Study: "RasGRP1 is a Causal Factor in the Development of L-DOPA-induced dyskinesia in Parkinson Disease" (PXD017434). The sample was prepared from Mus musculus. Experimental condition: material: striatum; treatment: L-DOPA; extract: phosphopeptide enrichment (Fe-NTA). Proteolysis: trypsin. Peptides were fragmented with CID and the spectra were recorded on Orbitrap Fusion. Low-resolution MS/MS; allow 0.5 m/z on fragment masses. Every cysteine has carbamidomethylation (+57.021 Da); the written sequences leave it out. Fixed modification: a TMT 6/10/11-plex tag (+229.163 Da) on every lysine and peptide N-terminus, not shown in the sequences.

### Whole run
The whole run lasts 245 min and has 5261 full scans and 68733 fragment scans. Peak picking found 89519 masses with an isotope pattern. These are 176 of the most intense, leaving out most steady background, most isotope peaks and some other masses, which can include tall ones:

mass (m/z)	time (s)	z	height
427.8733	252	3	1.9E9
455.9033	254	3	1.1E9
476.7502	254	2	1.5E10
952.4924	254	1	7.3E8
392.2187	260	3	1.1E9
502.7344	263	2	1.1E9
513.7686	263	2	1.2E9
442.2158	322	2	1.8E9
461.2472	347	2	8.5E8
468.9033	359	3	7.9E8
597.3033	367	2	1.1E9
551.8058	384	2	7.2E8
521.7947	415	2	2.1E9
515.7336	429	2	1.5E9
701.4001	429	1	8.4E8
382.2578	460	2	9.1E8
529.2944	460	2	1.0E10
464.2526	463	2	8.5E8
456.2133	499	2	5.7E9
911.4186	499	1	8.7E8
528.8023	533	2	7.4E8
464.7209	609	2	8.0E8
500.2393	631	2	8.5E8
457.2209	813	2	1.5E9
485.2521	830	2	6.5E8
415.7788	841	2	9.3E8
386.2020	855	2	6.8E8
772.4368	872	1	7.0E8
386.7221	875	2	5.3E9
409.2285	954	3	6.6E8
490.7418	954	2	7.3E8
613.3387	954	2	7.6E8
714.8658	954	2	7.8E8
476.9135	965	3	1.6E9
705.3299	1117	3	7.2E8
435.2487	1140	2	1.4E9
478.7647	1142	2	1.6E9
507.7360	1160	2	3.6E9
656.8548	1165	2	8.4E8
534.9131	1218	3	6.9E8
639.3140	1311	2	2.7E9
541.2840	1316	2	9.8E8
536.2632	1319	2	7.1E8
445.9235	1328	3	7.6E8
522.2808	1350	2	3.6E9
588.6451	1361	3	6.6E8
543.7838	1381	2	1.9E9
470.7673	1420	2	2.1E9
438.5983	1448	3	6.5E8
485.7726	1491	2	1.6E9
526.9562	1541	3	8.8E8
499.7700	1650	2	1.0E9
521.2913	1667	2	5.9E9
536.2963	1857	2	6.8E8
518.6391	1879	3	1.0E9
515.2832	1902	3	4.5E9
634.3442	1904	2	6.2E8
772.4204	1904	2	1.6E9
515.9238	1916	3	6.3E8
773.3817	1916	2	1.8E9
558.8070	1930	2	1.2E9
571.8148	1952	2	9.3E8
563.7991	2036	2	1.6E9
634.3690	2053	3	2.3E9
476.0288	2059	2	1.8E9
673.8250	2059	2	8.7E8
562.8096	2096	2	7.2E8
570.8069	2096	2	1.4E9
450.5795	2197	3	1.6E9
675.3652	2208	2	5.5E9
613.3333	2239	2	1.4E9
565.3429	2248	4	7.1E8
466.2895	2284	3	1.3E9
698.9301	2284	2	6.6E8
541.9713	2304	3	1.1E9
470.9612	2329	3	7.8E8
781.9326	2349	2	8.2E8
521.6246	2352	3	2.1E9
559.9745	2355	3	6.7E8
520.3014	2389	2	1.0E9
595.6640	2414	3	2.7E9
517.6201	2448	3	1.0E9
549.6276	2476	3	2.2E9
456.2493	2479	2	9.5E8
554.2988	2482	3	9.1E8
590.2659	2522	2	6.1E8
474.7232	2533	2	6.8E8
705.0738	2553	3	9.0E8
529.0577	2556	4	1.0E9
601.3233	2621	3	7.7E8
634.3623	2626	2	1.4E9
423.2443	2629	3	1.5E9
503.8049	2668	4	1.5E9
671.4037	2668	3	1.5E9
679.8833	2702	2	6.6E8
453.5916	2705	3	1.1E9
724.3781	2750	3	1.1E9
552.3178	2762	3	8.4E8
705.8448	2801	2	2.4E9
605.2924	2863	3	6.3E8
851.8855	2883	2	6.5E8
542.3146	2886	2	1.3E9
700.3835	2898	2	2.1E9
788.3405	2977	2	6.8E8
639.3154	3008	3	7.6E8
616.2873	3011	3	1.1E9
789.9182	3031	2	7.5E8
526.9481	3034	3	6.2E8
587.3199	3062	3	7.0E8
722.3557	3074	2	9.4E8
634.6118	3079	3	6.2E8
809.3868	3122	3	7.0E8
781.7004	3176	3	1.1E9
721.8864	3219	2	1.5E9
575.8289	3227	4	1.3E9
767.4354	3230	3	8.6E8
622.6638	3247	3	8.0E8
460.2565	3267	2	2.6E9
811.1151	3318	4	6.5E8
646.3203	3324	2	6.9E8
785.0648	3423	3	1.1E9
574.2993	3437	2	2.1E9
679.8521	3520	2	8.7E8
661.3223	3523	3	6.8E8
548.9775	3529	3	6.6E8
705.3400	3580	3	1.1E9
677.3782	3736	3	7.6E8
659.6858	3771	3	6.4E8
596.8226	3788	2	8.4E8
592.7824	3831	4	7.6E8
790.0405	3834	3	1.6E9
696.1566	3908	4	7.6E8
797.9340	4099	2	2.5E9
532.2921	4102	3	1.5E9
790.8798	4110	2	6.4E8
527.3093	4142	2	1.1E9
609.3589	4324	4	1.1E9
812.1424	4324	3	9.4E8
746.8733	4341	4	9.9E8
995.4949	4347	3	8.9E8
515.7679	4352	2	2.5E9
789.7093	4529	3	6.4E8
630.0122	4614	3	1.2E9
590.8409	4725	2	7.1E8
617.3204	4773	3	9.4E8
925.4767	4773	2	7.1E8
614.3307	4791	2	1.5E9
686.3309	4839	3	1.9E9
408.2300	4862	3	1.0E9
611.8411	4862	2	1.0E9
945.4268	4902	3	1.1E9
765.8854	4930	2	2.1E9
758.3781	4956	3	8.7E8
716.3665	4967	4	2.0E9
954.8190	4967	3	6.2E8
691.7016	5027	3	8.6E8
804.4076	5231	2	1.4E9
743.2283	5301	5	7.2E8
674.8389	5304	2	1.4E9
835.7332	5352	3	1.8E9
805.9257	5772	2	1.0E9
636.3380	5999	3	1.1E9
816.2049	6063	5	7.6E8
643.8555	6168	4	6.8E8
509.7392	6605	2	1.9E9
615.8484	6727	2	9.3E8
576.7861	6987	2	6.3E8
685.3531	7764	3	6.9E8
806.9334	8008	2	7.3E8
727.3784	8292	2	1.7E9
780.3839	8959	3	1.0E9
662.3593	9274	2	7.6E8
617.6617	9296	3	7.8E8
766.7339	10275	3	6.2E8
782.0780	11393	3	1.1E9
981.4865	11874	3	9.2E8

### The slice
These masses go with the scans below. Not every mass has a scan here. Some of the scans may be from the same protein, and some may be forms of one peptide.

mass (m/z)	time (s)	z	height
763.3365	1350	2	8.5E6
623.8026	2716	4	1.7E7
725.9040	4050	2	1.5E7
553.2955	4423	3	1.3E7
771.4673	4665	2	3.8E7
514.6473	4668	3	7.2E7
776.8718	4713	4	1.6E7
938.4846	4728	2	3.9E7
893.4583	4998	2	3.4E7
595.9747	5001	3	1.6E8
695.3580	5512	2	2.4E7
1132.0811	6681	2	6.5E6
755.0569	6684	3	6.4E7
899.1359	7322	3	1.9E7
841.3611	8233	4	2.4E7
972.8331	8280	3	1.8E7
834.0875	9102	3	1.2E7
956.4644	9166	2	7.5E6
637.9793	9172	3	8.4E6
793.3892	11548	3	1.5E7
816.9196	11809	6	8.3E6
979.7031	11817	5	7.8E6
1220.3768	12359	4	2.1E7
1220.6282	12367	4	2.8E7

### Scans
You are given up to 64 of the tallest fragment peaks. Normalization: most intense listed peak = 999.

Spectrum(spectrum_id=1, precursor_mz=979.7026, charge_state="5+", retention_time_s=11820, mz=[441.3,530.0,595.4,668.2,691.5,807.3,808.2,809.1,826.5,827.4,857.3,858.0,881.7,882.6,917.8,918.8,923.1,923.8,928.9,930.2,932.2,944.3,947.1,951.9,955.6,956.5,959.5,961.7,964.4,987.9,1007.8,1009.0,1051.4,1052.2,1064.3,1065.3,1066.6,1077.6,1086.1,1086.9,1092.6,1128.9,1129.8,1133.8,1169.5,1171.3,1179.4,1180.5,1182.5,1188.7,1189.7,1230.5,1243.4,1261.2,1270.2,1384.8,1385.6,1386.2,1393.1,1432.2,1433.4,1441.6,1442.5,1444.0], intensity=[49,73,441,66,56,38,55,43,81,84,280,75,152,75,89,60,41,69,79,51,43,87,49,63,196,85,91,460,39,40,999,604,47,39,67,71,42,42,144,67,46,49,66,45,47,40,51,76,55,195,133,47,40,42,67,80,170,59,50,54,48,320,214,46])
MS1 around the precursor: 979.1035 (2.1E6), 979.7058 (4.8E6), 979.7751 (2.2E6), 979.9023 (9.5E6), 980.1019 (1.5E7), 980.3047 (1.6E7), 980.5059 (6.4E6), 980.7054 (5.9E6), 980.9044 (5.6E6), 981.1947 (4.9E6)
First choice: SQQQKPEEEAVSSSQS(+79.97)PTATEIPGPLGSGLM(+15.99)PPLPFFNK
Posterior probability: 60%
Alternative assignments: SQQQKPEEEAVSSS(+79.97)QSPTATEIPGPLGSGLM(+15.99)PPLPFFNK - 10%; SQQQKPEEEAVSS(+79.97)SQSPTATEIPGPLGSGLM(+15.99)PPLPFFNK - 5%; SQQQKPEEEAVS(+79.97)SSQSPTATEIPGPLGSGLM(+15.99)PPLPFFNK - 5%; another sequence or form - 20%
These differ only in where the modification sits.
Marked peaks, assuming the first:
881.7  y5
441.3  y5^2
1188.7  y8
1007.8  y17^2
1128.9  y19^2
1179.4  y20^2
857.3  b11^2
944.3  b13^2
1384.8  b21^2
1086.1  b16-H3PO4^2
1441.6  b22^2 or y36^3
882.6  y5 M+1
1189.7  y8 M+1

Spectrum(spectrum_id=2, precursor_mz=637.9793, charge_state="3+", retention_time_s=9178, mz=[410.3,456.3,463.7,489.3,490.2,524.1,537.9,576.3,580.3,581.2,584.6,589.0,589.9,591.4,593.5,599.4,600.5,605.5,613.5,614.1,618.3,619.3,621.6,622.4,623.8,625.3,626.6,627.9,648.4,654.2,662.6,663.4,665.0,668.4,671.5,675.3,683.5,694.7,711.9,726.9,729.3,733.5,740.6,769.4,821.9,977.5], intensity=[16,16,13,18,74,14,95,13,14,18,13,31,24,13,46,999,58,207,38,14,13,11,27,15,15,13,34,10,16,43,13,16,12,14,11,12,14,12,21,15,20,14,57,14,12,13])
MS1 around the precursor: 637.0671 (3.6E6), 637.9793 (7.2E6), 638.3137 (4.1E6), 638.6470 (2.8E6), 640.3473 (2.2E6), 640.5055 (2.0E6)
First choice: LQISS(+79.97)PPFDQPMSR
Posterior probability: 90%
Alternative assignments: LQIS(+79.97)SPPFDQPMSR - 5%
These differ only in where the modification sits.
Marked peaks, assuming the first:
490.2  y4
537.9  y9^2
621.6  y10^2
740.6  b5-H3PO4
605.5  p-H3PO4^3

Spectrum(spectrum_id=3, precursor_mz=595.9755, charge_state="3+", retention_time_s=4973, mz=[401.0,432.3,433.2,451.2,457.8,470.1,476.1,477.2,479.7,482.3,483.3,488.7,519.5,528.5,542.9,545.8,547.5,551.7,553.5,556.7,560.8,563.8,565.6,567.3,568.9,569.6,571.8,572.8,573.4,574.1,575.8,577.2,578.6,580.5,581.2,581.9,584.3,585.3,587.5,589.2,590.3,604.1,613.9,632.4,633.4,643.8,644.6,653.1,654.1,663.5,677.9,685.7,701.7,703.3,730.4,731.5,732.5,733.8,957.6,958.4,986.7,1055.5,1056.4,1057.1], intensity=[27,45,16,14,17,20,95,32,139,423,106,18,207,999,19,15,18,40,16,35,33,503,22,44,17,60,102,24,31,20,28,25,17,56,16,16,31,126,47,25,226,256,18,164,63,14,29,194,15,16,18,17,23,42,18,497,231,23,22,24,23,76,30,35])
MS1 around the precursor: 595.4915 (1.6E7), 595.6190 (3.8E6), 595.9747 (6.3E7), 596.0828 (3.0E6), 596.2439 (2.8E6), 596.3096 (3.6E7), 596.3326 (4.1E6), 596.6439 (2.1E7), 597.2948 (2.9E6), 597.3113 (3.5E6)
First choice: SDSLVPGTHT(+79.97)PPIR
Posterior probability: 90%
Alternative assignments: SDSLVPGT(+79.97)HTPPIR - 5%
These differ only in where the modification sits.
Marked peaks, assuming the first:
482.3  y4
958.4  y8
479.7  y8^2
1055.5  y9
528.5  y9^2
432.3  b2
632.4  b4
731.5  b5
986.7  b8
653.1  b10^2
957.6  y9-H3PO4
519.5  y9-H2O^2
585.3  y11-H3PO4^2
604.1  b10-H3PO4^2
563.8  p-H3PO4^3
590.3  p-H2O^3
433.2  b2 M+1
483.3  y4 M+1
633.4  b4 M+1
732.5  b5 M+1
1056.4  y9 M+1

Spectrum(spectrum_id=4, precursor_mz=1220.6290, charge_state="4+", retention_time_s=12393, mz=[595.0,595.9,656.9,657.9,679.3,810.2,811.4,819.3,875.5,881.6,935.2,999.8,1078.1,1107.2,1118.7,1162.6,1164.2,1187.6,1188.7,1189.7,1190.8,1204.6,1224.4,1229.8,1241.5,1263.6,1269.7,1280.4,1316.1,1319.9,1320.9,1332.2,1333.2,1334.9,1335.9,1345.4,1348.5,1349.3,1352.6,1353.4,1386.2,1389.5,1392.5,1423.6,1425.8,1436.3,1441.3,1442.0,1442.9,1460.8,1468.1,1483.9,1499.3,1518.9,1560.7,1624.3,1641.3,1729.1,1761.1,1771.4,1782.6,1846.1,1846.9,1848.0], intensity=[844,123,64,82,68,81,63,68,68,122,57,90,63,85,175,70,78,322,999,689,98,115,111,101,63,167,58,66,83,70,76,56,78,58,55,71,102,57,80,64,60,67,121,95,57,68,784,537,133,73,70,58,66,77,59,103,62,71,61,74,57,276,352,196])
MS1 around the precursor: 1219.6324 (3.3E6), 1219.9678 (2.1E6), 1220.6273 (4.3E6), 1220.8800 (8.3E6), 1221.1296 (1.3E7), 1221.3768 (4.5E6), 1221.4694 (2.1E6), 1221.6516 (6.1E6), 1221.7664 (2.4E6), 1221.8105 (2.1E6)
First choice: SQQQKPEEEAVSSSQS(+79.97)PTATEIPGPLGSGLMPPLPFFNK as its M+1 isotope
Posterior probability: 25%
Alternative assignments: SQQQKPEEEAVS(+79.97)SSQSPTATEIPGPLGSGLMPPLPFFNK as its M+1 isotope - 10%; SQQQKPEEEAVSS(+79.97)SQSPTATEIPGPLGSGLMPPLPFFNK as its M+1 isotope - 10%; SQQQKPEEEAVSSS(+79.97)QSPTATEIPGPLGSGLMPPLPFFNK as its M+1 isotope - 5%; another sequence or form - 50%
These differ only in where the modification sits.
Marked peaks, assuming the first:
881.6  y5
1188.7  y8
595.0  y8^2
1319.9  y9
999.8  y17^2
1389.5  y24^2
1436.3  y36^3
1269.7  b19^2
1441.3  b22^2
1846.1  b31^2
1729.1  y14-H2O
1624.3  y29-H2O^2
1392.5  b22-H3PO4^2
1771.4  b30-H2O^2
1189.7  y8 M+1

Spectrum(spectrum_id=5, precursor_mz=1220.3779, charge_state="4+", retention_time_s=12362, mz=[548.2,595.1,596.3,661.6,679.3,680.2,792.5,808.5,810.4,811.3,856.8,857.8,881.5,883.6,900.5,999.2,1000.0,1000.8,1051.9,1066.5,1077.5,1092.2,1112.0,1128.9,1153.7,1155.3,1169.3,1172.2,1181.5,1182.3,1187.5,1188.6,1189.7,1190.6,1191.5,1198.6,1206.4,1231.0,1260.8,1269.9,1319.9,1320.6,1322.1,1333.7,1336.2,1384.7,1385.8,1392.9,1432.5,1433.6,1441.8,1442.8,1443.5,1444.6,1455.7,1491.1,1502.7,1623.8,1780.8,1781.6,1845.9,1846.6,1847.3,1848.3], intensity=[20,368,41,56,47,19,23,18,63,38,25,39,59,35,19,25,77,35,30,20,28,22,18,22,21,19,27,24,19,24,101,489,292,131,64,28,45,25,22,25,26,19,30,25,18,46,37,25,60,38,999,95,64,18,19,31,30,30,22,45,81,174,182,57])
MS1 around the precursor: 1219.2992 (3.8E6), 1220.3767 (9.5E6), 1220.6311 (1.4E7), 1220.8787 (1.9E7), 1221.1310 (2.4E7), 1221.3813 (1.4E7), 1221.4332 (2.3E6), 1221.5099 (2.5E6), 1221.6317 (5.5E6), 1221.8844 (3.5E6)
First choice: SQQQKPEEEAVSSSQS(+79.97)PTATEIPGPLGSGLMPPLPFFNK
Posterior probability: 55%
Alternative assignments: SQQQKPEEEAVSSS(+79.97)QSPTATEIPGPLGSGLMPPLPFFNK - 10%; SQQQKPEEEAVSS(+79.97)SQSPTATEIPGPLGSGLMPPLPFFNK - 5%; SQQQKPEEEAVSSSQSPTATEIPGPLGS(+79.97)GLMPPLPFFNK - 5%; another sequence or form - 25%
These differ only in where the modification sits.
Marked peaks, assuming the first:
881.5  y5
1188.6  y8
595.1  y8^2
1384.7  b21^2
1845.9  b31^2
1189.7  y8 M+1

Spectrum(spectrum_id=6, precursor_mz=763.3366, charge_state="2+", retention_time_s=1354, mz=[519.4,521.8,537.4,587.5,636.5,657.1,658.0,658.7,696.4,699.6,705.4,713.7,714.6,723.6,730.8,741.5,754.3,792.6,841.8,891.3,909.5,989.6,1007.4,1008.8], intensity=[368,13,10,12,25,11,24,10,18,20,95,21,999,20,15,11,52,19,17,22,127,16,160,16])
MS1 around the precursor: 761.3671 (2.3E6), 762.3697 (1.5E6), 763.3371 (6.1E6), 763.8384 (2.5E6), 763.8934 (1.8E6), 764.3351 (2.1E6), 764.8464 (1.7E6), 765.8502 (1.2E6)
First choice: THS(+79.97)VSADPSCR
Posterior probability: 60%
Alternative assignments: T(+79.97)HSVSADPSCR - 25%; another sequence or form - 15%
These differ only in where the modification sits.
Marked peaks, assuming the first:
519.4  y4
705.4  y6
891.3  y8
1007.4  b7
537.4  b3-H3PO4
636.5  b4-H3PO4
723.6  b5-H3PO4
909.5  b7-H3PO4
714.6  p-H3PO4^2
754.3  p-H2O^2

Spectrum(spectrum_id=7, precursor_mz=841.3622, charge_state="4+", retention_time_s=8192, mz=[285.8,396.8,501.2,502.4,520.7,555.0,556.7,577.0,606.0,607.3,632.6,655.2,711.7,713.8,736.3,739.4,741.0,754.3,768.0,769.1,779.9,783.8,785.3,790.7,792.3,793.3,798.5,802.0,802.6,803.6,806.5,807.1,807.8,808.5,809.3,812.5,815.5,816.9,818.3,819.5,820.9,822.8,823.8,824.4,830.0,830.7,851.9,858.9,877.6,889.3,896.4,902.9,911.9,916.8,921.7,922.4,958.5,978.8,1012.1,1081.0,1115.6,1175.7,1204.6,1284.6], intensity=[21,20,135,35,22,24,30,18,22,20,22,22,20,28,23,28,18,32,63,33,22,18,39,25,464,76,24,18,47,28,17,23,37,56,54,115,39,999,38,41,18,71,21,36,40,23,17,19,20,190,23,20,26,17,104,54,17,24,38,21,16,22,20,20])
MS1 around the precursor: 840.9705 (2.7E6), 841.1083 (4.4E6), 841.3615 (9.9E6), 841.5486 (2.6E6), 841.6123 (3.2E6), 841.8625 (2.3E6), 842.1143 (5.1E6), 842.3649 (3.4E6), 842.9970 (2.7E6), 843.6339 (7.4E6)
First choice: unidentified

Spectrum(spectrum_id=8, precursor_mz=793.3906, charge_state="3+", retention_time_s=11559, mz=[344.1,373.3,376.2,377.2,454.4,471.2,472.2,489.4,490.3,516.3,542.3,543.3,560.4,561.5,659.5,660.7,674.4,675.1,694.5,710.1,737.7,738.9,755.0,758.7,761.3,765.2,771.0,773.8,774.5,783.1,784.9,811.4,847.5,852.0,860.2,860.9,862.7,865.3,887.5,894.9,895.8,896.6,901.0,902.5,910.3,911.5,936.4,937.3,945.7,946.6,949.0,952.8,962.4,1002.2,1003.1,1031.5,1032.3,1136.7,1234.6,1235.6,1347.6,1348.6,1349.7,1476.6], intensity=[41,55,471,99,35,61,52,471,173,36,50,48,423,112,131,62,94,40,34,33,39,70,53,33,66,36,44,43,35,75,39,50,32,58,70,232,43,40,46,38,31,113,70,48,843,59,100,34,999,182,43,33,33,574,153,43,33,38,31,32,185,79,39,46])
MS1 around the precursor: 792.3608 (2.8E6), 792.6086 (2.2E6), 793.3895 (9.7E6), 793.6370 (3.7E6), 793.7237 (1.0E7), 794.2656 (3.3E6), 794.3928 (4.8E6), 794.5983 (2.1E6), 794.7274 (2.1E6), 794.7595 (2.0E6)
First choice: not identified

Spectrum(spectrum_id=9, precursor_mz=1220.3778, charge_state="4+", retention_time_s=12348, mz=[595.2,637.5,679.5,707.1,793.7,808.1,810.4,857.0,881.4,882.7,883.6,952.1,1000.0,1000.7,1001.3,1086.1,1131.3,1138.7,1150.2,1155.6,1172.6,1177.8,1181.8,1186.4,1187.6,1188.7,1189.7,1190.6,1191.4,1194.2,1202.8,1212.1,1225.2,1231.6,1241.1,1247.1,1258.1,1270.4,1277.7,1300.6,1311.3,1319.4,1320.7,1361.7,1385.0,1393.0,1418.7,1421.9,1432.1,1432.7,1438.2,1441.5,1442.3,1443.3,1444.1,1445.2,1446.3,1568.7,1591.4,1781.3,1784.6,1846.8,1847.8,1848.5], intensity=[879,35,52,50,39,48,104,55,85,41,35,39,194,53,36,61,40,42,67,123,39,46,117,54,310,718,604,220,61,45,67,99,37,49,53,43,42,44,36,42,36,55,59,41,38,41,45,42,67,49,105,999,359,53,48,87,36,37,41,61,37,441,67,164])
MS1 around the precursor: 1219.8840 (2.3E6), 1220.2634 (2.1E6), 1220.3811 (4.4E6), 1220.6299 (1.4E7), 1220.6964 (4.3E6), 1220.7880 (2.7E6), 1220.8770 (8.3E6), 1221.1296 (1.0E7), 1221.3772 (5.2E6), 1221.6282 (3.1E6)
First choice: SQQQKPEEEAVSSSQS(+79.97)PTATEIPGPLGSGLMPPLPFFNK
Posterior probability: 45%
Alternative assignments: SQQQKPEEEAVSSS(+79.97)QSPTATEIPGPLGSGLMPPLPFFNK - 10%; SQQQKPEEEAVSS(+79.97)SQSPTATEIPGPLGSGLMPPLPFFNK - 10%; SQQQKPEEEAVS(+79.97)SSQSPTATEIPGPLGSGLMPPLPFFNK - 10%; another sequence or form - 25%
These differ only in where the modification sits.
Marked peaks, assuming the first:
637.5  y3
881.4  y5
1188.7  y8
595.2  y8^2
1432.7  y10
1000.0  y17^2
1155.6  b6
857.0  b11^2
1441.5  b22^2
1445.2  y25-NH3^2
1086.1  b16-H3PO4^2
1189.7  y8 M+1

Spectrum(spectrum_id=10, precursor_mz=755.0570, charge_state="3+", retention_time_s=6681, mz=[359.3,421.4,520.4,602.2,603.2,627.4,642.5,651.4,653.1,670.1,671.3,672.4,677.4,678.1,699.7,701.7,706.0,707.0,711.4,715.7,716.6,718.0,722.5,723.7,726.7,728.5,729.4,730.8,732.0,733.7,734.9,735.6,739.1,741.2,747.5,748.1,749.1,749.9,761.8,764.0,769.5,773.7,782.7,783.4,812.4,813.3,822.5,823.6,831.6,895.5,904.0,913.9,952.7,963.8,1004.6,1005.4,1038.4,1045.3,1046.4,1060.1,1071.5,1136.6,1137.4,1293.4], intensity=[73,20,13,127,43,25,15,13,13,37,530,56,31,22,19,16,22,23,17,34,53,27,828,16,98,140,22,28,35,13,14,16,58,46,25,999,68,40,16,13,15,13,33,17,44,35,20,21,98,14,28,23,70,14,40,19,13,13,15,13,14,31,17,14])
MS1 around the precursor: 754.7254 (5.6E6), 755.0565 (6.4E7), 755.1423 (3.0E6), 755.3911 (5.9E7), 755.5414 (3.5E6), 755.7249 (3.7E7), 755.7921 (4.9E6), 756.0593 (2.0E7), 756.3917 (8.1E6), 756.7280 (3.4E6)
First choice: EQDS(+79.97)PPMKPGALDAIR
Posterior probability: 99%
Alternative assignments: -
Marked peaks:
715.7  y7
812.4  y8
748.1  y12^2
831.6  y13^2
602.2  b3
726.7  b8^2
739.1  y12-H2O^2
782.7  y13-H3PO4^2
671.3  b4-H3PO4
677.4  b8-H3PO4^2
722.5  p-H3PO4^3
603.2  b3 M+1
672.4  b4-H3PO4 M+1

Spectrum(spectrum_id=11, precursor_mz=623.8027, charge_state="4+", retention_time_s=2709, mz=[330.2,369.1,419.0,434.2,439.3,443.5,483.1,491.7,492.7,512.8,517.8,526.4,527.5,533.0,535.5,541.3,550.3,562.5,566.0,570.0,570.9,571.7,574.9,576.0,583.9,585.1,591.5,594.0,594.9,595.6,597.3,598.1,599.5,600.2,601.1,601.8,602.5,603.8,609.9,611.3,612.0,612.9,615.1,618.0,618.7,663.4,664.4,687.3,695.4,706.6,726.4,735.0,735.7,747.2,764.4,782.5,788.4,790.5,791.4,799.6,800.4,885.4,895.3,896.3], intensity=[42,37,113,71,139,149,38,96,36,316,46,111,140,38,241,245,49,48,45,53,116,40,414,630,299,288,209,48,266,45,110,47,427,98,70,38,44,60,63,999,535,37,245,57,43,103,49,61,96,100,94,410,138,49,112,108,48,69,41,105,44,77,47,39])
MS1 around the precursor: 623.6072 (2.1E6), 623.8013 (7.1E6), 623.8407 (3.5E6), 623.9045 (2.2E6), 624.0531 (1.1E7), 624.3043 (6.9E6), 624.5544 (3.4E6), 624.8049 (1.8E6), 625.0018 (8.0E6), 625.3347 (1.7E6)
First choice: AQS(+79.97)VSLEGSAPSPSPTHTHHR
Posterior probability: 65%
Alternative assignments: AQSVS(+79.97)LEGSAPSPSPTHTHHR - 30%
These differ only in where the modification sits.
Marked peaks, assuming the first:
550.3  y4
687.3  y5
788.4  y6
885.4  y7
535.5  y9^2
706.6  y13^2
735.0  y14^2
799.6  y15^2
600.2  y17^3
695.4  b4
782.5  b5
895.3  b6
512.8  b7^2
597.3  b4-H3PO4
764.4  b5-H2O
611.3  b10-H2O^2
599.5  p-H3PO4^4
598.1  b4-H3PO4 M+1

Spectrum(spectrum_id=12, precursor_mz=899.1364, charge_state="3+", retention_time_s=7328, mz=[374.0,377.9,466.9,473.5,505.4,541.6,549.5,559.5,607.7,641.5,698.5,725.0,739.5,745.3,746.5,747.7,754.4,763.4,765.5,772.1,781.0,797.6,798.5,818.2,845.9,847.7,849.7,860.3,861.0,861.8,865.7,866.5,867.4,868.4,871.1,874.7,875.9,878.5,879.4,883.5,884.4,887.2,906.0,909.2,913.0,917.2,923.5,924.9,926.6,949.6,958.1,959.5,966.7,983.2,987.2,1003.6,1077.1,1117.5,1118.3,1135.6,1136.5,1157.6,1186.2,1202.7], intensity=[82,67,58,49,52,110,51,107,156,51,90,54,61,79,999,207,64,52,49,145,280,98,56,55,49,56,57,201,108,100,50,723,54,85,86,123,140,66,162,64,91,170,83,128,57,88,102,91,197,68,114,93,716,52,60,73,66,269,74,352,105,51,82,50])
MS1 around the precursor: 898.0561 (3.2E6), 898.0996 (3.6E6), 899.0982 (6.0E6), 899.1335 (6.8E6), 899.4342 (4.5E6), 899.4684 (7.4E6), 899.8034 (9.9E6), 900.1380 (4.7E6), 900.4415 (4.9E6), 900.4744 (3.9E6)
First choice: TVGT(+79.97)PIASVPGSTNTGTVPGSEK
Posterior probability: 80%
Alternative assignments: another sequence or form - 20%
Marked peaks:
505.4  y2
746.5  y5
374.0  y5^2
781.0  y14^2
765.5  b5
878.5  b6
949.6  b7
1135.6  b9
739.5  b13^2
772.1  y14-H2O^2
1117.5  b9-H2O
917.2  b17-H2O^2
866.5  p-H3PO4^3
1136.5  b9 M+1

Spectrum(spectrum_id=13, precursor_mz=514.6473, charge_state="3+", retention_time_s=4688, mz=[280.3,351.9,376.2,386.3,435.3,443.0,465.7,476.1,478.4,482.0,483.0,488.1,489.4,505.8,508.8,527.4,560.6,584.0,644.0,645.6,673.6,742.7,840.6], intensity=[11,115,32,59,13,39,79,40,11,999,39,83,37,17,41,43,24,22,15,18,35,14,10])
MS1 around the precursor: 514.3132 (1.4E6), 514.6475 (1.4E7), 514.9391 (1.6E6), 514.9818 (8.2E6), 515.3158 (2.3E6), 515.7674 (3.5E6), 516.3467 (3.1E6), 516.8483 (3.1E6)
First choice: KDS(+79.97)LAIK
Posterior probability: 99%
Alternative assignments: -
Marked peaks:
376.2  y1
489.4  y2
560.6  y3
673.6  y4
840.6  y5
351.9  b2^2
527.4  b5^2
584.0  b6^2
742.7  y5-H3PO4
386.3  b3-H3PO4^2
443.0  b4-H3PO4^2
482.0  p-H3PO4^3
508.8  p-H2O^3

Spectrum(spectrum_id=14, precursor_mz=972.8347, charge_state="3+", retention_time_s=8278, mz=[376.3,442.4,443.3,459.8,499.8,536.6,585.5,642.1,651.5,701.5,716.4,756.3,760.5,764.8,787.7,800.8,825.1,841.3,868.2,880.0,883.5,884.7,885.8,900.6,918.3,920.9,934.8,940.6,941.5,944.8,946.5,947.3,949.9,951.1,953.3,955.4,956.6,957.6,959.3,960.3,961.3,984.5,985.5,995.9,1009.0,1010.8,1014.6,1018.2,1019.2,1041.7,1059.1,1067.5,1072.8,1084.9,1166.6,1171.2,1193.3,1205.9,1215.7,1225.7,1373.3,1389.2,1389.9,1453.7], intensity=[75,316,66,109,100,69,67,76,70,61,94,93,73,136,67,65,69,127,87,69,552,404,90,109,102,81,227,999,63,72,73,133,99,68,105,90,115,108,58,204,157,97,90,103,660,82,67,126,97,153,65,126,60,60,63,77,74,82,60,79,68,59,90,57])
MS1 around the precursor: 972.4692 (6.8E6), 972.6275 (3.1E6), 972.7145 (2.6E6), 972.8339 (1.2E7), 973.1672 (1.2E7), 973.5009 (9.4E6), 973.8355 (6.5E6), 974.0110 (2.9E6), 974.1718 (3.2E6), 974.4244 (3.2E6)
First choice: KAGS(+79.97)DGDIMDSSTETPPISIK
Posterior probability: 85%
Alternative assignments: another sequence or form - 15%
Marked peaks:
376.3  y1
883.5  y6
984.5  y7
651.5  y10^2
960.3  y16^2
1018.2  y17^2
585.5  b7^2
764.8  b10^2
1171.2  b18^2
956.6  b6-H3PO4
536.6  b7-H3PO4^2
918.3  b14-H3PO4^2
940.6  p-H3PO4^3

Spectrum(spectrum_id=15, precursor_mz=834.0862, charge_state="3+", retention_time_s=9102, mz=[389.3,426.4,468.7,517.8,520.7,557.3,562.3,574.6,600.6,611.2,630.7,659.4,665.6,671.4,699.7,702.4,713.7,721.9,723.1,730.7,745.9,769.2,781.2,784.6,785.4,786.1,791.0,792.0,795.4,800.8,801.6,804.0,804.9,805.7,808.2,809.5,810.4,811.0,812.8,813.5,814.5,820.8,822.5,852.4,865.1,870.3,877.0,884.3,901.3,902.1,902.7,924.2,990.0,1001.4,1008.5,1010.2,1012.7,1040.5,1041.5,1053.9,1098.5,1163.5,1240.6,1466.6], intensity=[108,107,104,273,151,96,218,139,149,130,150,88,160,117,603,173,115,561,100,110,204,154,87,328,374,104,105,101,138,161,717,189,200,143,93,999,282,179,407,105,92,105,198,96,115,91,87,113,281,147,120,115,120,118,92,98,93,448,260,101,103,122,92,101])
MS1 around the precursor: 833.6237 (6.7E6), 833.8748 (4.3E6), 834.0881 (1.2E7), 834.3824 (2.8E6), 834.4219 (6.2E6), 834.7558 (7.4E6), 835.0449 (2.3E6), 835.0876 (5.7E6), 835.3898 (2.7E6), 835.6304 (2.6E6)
First choice: RTS(+79.97)PAPDILSLPEDPCLGPR
Posterior probability: 85%
Alternative assignments: RT(+79.97)SPAPDILSLPEDPCLGPR - 10%
These differ only in where the modification sits.
Marked peaks, assuming the first:
699.7  y6
1040.5  y9
1240.6  y11
924.2  y17^2
822.5  b5
517.8  b7^2
574.6  b8^2
1163.5  b19^2
468.7  b7-H3PO4^2
665.6  b10-H2O^2
721.9  b11-H2O^2
730.7  b12-H3PO4^2
901.3  b15-H3PO4^2 or b14^2
801.6  p-H3PO4^3
1041.5  y9 M+1

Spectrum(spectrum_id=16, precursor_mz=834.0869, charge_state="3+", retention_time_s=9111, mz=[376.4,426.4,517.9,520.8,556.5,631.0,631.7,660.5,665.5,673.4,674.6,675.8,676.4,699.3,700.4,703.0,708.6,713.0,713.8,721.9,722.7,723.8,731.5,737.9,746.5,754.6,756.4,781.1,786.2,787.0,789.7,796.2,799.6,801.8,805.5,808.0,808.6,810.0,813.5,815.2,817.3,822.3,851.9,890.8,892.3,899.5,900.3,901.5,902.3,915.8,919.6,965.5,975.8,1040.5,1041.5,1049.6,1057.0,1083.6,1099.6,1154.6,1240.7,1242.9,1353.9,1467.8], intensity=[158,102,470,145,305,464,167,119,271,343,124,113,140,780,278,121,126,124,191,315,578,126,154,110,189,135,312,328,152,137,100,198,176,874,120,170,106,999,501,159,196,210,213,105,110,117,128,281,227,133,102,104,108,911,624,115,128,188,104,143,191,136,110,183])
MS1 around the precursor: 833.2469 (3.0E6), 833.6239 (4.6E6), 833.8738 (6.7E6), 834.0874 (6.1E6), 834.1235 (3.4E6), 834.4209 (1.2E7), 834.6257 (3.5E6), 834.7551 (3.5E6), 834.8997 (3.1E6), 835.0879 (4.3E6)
Same precursor as scan 15 and at about the same time. Shared peaks include scan 15's b5, b7^2, y6, y9 and y11.
First choice: RTS(+79.97)PAPDILSLPEDPCLGPR
Posterior probability: 75%
Alternative assignments: RT(+79.97)SPAPDILSLPEDPCLGPR - 10%; another sequence or form - 15%
These differ only in where the modification sits.
Marked peaks, assuming the first:
699.3  y6
1040.5  y9
520.8  y9^2
1240.7  y11
376.4  b4^2
822.3  b5
919.6  b6
517.9  b7^2
631.0  b9^2
665.5  b10-H2O^2
721.9  b11-H2O^2
1154.6  b19-H2O^2
801.8  p-H3PO4^3
700.4  y6 M+1
1041.5  y9 M+1

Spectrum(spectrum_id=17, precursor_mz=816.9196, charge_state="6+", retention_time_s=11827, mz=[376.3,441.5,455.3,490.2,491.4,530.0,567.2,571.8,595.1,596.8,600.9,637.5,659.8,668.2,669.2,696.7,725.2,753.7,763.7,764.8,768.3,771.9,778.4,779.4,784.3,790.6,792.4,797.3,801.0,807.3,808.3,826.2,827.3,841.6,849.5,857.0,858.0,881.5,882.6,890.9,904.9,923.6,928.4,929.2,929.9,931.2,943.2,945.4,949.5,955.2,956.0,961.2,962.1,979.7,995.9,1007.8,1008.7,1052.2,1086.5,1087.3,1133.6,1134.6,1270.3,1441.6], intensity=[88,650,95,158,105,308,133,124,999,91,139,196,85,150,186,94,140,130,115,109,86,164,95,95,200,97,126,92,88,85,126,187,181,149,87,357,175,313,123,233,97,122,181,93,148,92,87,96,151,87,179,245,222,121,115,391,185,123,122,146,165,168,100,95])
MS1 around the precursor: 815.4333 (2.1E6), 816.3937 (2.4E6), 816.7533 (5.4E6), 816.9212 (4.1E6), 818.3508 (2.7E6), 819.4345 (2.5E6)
First choice: SQQQKPEEEAVSSSQS(+79.97)PTATEIPGPLGSGLM(+15.99)PPLPFFNK as its M+2 isotope
Posterior probability: 45%
Alternative assignments: SQQQKPEEEAVSSS(+79.97)QSPTATEIPGPLGSGLM(+15.99)PPLPFFNK as its M+2 isotope - 10%; SQQQKPEEEAVSS(+79.97)SQSPTATEIPGPLGSGLM(+15.99)PPLPFFNK as its M+2 isotope - 10%; SQQQKPEEEAVSSSQSPTAT(+79.97)EIPGPLGSGLM(+15.99)PPLPFFNK as its M+2 isotope - 5%; another sequence or form - 30%
These differ only in where the modification sits.
Marked peaks, assuming the first:
376.3  y1
490.2  y2
637.5  y3
784.3  y4
881.5  y5
441.5  y5^2
595.1  y8^2
1007.8  y17^2
530.0  b5^2
771.9  b9^2
807.3  b10^2
857.0  b11^2
1134.6  b17-H3PO4^2
1441.6  y36^3 or b22^2
882.6  y5 M+1

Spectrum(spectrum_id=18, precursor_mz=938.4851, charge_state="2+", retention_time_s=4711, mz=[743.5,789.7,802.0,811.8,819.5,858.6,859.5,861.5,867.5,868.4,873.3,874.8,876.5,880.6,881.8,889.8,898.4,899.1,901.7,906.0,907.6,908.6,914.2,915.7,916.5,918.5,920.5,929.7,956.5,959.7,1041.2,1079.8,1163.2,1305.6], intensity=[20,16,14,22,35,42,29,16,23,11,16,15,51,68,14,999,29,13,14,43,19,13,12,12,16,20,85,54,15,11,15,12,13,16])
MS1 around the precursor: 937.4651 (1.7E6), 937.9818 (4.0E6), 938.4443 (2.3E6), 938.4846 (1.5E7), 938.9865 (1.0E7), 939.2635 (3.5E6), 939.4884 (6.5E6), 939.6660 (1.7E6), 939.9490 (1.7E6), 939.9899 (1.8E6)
First choice: SKS(+79.97)DTPYLAEAR
Posterior probability: 50%
Alternative assignments: S(+79.97)KSDTPYLAEAR - 30%; SKSDT(+79.97)PYLAEAR - 10%
These differ only in where the modification sits.
Marked peaks, assuming the first:
819.5  y7
920.5  y8
743.5  b3-H3PO4
858.6  b4-H3PO4
959.7  b5-H3PO4
889.8  p-H3PO4^2
929.7  p-H2O^2
859.5  b4-H3PO4 M+1

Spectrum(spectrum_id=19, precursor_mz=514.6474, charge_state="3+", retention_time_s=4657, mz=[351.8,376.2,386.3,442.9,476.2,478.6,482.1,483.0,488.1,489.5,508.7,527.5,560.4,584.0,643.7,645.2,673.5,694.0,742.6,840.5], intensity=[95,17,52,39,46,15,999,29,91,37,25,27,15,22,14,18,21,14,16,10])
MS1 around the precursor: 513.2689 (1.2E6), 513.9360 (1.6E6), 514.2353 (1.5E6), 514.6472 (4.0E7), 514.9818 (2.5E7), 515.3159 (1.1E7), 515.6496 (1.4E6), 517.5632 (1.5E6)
The same precursor as scan 13. The peaks in common include that scan's b2^2, b5^2, b6^2, y1, y2, y4 and y5.
First choice: KDS(+79.97)LAIK
Posterior probability: 99%
Alternative assignments: -
Marked peaks:
376.2  y1
489.5  y2
673.5  y4
840.5  y5
351.8  b2^2
527.5  b5^2
584.0  b6^2
742.6  y5-H3PO4
386.3  b3-H3PO4^2
442.9  b4-H3PO4^2
482.1  p-H3PO4^3
508.7  p-H2O^3

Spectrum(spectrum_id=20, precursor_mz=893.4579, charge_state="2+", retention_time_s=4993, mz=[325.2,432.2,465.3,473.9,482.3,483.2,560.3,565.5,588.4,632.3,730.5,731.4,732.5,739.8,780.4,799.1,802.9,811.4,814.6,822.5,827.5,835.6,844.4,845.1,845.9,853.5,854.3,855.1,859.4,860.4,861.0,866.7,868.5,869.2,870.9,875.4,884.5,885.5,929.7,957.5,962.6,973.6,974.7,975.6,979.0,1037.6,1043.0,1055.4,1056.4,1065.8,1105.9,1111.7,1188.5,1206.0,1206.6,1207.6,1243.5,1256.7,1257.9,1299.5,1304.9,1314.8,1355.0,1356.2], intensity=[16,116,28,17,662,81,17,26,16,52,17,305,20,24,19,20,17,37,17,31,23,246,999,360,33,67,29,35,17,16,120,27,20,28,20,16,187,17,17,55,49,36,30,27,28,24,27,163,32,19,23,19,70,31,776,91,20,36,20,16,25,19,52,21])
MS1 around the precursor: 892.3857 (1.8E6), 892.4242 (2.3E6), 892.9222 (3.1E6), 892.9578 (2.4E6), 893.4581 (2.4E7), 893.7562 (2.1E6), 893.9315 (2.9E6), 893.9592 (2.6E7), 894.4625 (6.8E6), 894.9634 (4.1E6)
The same neutral mass as scan 3, in a different charge state and at about the same time. Recurring here: scan 3's b2, b4, b5, y4 and y9.
First choice: SDSLVPGTHT(+79.97)PPIR
Posterior probability: 75%
Alternative assignments: SDSLVPGT(+79.97)HTPPIR - 25%
These differ only in where the modification sits.
Marked peaks, assuming the first:
482.3  y4
1055.4  y9
432.2  b2
632.3  b4
731.4  b5
860.4  y8-H3PO4
957.5  y9-H3PO4
1256.7  y12-H3PO4
1206.6  b10-H3PO4
844.4  p-H3PO4^2
884.5  p-H2O^2
483.2  y4 M+1
732.5  b5 M+1
1207.6  b10-H3PO4 M+1

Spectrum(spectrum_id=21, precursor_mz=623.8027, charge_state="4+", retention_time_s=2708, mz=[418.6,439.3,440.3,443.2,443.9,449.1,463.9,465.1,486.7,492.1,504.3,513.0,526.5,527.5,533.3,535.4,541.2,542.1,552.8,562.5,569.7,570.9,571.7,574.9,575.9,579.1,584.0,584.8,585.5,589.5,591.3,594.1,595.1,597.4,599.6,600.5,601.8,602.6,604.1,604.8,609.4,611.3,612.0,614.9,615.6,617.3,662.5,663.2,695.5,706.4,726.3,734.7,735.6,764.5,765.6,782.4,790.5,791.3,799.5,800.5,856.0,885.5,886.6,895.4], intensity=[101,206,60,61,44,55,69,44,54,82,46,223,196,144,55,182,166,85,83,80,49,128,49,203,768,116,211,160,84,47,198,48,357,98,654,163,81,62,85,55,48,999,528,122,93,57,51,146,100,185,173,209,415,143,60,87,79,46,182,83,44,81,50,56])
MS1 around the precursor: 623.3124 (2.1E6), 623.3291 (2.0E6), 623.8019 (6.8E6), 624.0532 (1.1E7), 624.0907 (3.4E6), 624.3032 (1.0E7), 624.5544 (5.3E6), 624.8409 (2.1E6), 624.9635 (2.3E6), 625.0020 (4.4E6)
First choice: AQS(+79.97)VSLEGSAPSPSPTHTHHR
Posterior probability: 70%
Alternative assignments: AQSVS(+79.97)LEGSAPSPSPTHTHHR - 30%
These differ only in where the modification sits.
Marked peaks, assuming the first:
449.1  y3
885.5  y7
706.4  y13^2
799.5  y15^2
856.0  y16^2
695.5  b4
782.4  b5
895.4  b6
597.4  b4-H3PO4
611.3  b10-H2O^2
579.1  y10^2 or b3-NH3
663.2  y12^2 or b12-H3PO4^2
599.6  p-H3PO4^4
886.6  y7 M+1

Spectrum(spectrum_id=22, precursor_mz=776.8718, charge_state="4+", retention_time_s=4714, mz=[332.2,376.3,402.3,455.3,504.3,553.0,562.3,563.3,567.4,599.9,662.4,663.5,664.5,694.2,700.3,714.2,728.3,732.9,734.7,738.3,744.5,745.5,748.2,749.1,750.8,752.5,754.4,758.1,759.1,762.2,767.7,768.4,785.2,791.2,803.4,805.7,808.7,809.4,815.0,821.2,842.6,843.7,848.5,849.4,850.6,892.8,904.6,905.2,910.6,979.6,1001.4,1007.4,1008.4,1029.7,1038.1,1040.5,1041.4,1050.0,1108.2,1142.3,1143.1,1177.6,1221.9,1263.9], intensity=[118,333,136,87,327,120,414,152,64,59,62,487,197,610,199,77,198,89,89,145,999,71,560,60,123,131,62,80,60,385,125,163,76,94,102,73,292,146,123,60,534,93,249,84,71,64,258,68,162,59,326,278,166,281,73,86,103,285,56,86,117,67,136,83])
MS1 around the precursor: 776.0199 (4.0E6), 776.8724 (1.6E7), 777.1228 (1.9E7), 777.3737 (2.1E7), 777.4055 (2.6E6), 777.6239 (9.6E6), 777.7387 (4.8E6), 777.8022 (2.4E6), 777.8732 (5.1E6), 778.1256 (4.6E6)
First choice: THS(+79.97)VSADPSCRPGPGGQGPESATWK
Posterior probability: 35%
Alternative assignments: THSVS(+79.97)ADPSCRPGPGGQGPESATWK - 35%; T(+79.97)HSVSADPSCRPGPGGQGPESATWK - 20%
These differ only in where the modification sits.
Marked peaks, assuming the first:
376.3  y1
562.3  y2
663.5  y3
332.2  y3^2
750.8  y13^2
700.3  y18^3
1007.4  b7
1221.9  b22^2
815.0  b22^3
848.5  b23^3
910.6  b24^3
455.3  b7-H3PO4^2
553.0  b8^2 or y8^2
762.2  y20^3 or b20^3
1001.4  y17^2 or b17^2
1142.3  b20^2 or y20^2
752.5  p-H3PO4^4
563.3  y2 M+1
664.5  y3 M+1
1008.4  b7 M+1

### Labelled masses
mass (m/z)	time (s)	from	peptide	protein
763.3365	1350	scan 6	THS(+79.97)VSADPSCR (site uncertain)	Carmil2
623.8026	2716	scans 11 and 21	AQS(+79.97)VSLEGSAPSPSPTHTHHR (site uncertain)	Rasgrp2
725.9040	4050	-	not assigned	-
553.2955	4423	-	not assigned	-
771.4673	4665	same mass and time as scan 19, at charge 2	KDS(+79.97)LAIK	Phactr1
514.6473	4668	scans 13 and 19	KDS(+79.97)LAIK	Phactr1
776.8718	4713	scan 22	THS(+79.97)VSADPSCRPGPGGQGPESATWK (site uncertain)	Carmil2
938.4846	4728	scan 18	SKS(+79.97)DTPYLAEAR (site uncertain)	Phactr1
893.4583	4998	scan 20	SDSLVPGTHT(+79.97)PPIR (site uncertain)	Phactr1
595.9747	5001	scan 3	SDSLVPGTHT(+79.97)PPIR (site uncertain)	Phactr1
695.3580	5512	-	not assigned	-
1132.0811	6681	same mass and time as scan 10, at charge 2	EQDS(+79.97)PPMKPGALDAIR	Rtn1
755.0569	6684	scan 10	EQDS(+79.97)PPMKPGALDAIR	Rtn1
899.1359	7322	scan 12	TVGT(+79.97)PIASVPGSTNTGTVPGSEK (uncertain)	Psmd1, if the peptide is right
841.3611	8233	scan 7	not assigned	-
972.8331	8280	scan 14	KAGS(+79.97)DGDIMDSSTETPPISIK	Carmil2
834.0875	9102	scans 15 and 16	RTS(+79.97)PAPDILSLPEDPCLGPR (site uncertain)	Carmil2
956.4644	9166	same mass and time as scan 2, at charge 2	LQISS(+79.97)PPFDQPMSR (site uncertain)	Cdk17
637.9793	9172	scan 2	LQISS(+79.97)PPFDQPMSR (site uncertain)	Cdk17
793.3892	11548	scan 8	not assigned	-
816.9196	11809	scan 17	SQQQKPEEEAVSSSQS(+79.97)PTATEIPGPLGSGLM(+15.99)PPLPFFNK as its M+2 isotope (only a guess)	Rtn1, if the peptide is right
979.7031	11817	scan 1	SQQQKPEEEAVSSSQS(+79.97)PTATEIPGPLGSGLM(+15.99)PPLPFFNK (uncertain)	Rtn1, if the peptide is right
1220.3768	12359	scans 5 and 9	SQQQKPEEEAVSSSQS(+79.97)PTATEIPGPLGSGLMPPLPFFNK (uncertain)	Rtn1, if the peptide is right
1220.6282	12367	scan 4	SQQQKPEEEAVSSSQS(+79.97)PTATEIPGPLGSGLMPPLPFFNK as its M+1 isotope (only a guess)	Rtn1, if the peptide is right

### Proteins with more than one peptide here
- Scans 3, 13, 18, 19 and 20: 3 peptides of Phosphatase and actin regulator 1 (Phactr1, Q2M3X8). These scans cover residues 65-76, 95-108 and 421-427 of its 580 residues.
- Scans 6, 14, 15, 16 and 22: 4 peptides of Capping protein, Arp2/3 and myosin-I linker protein 2 (Carmil2, Q3V3V9). These scans cover residues 1131-1151, 1154-1178 and 1212-1231 of its 1296 residues.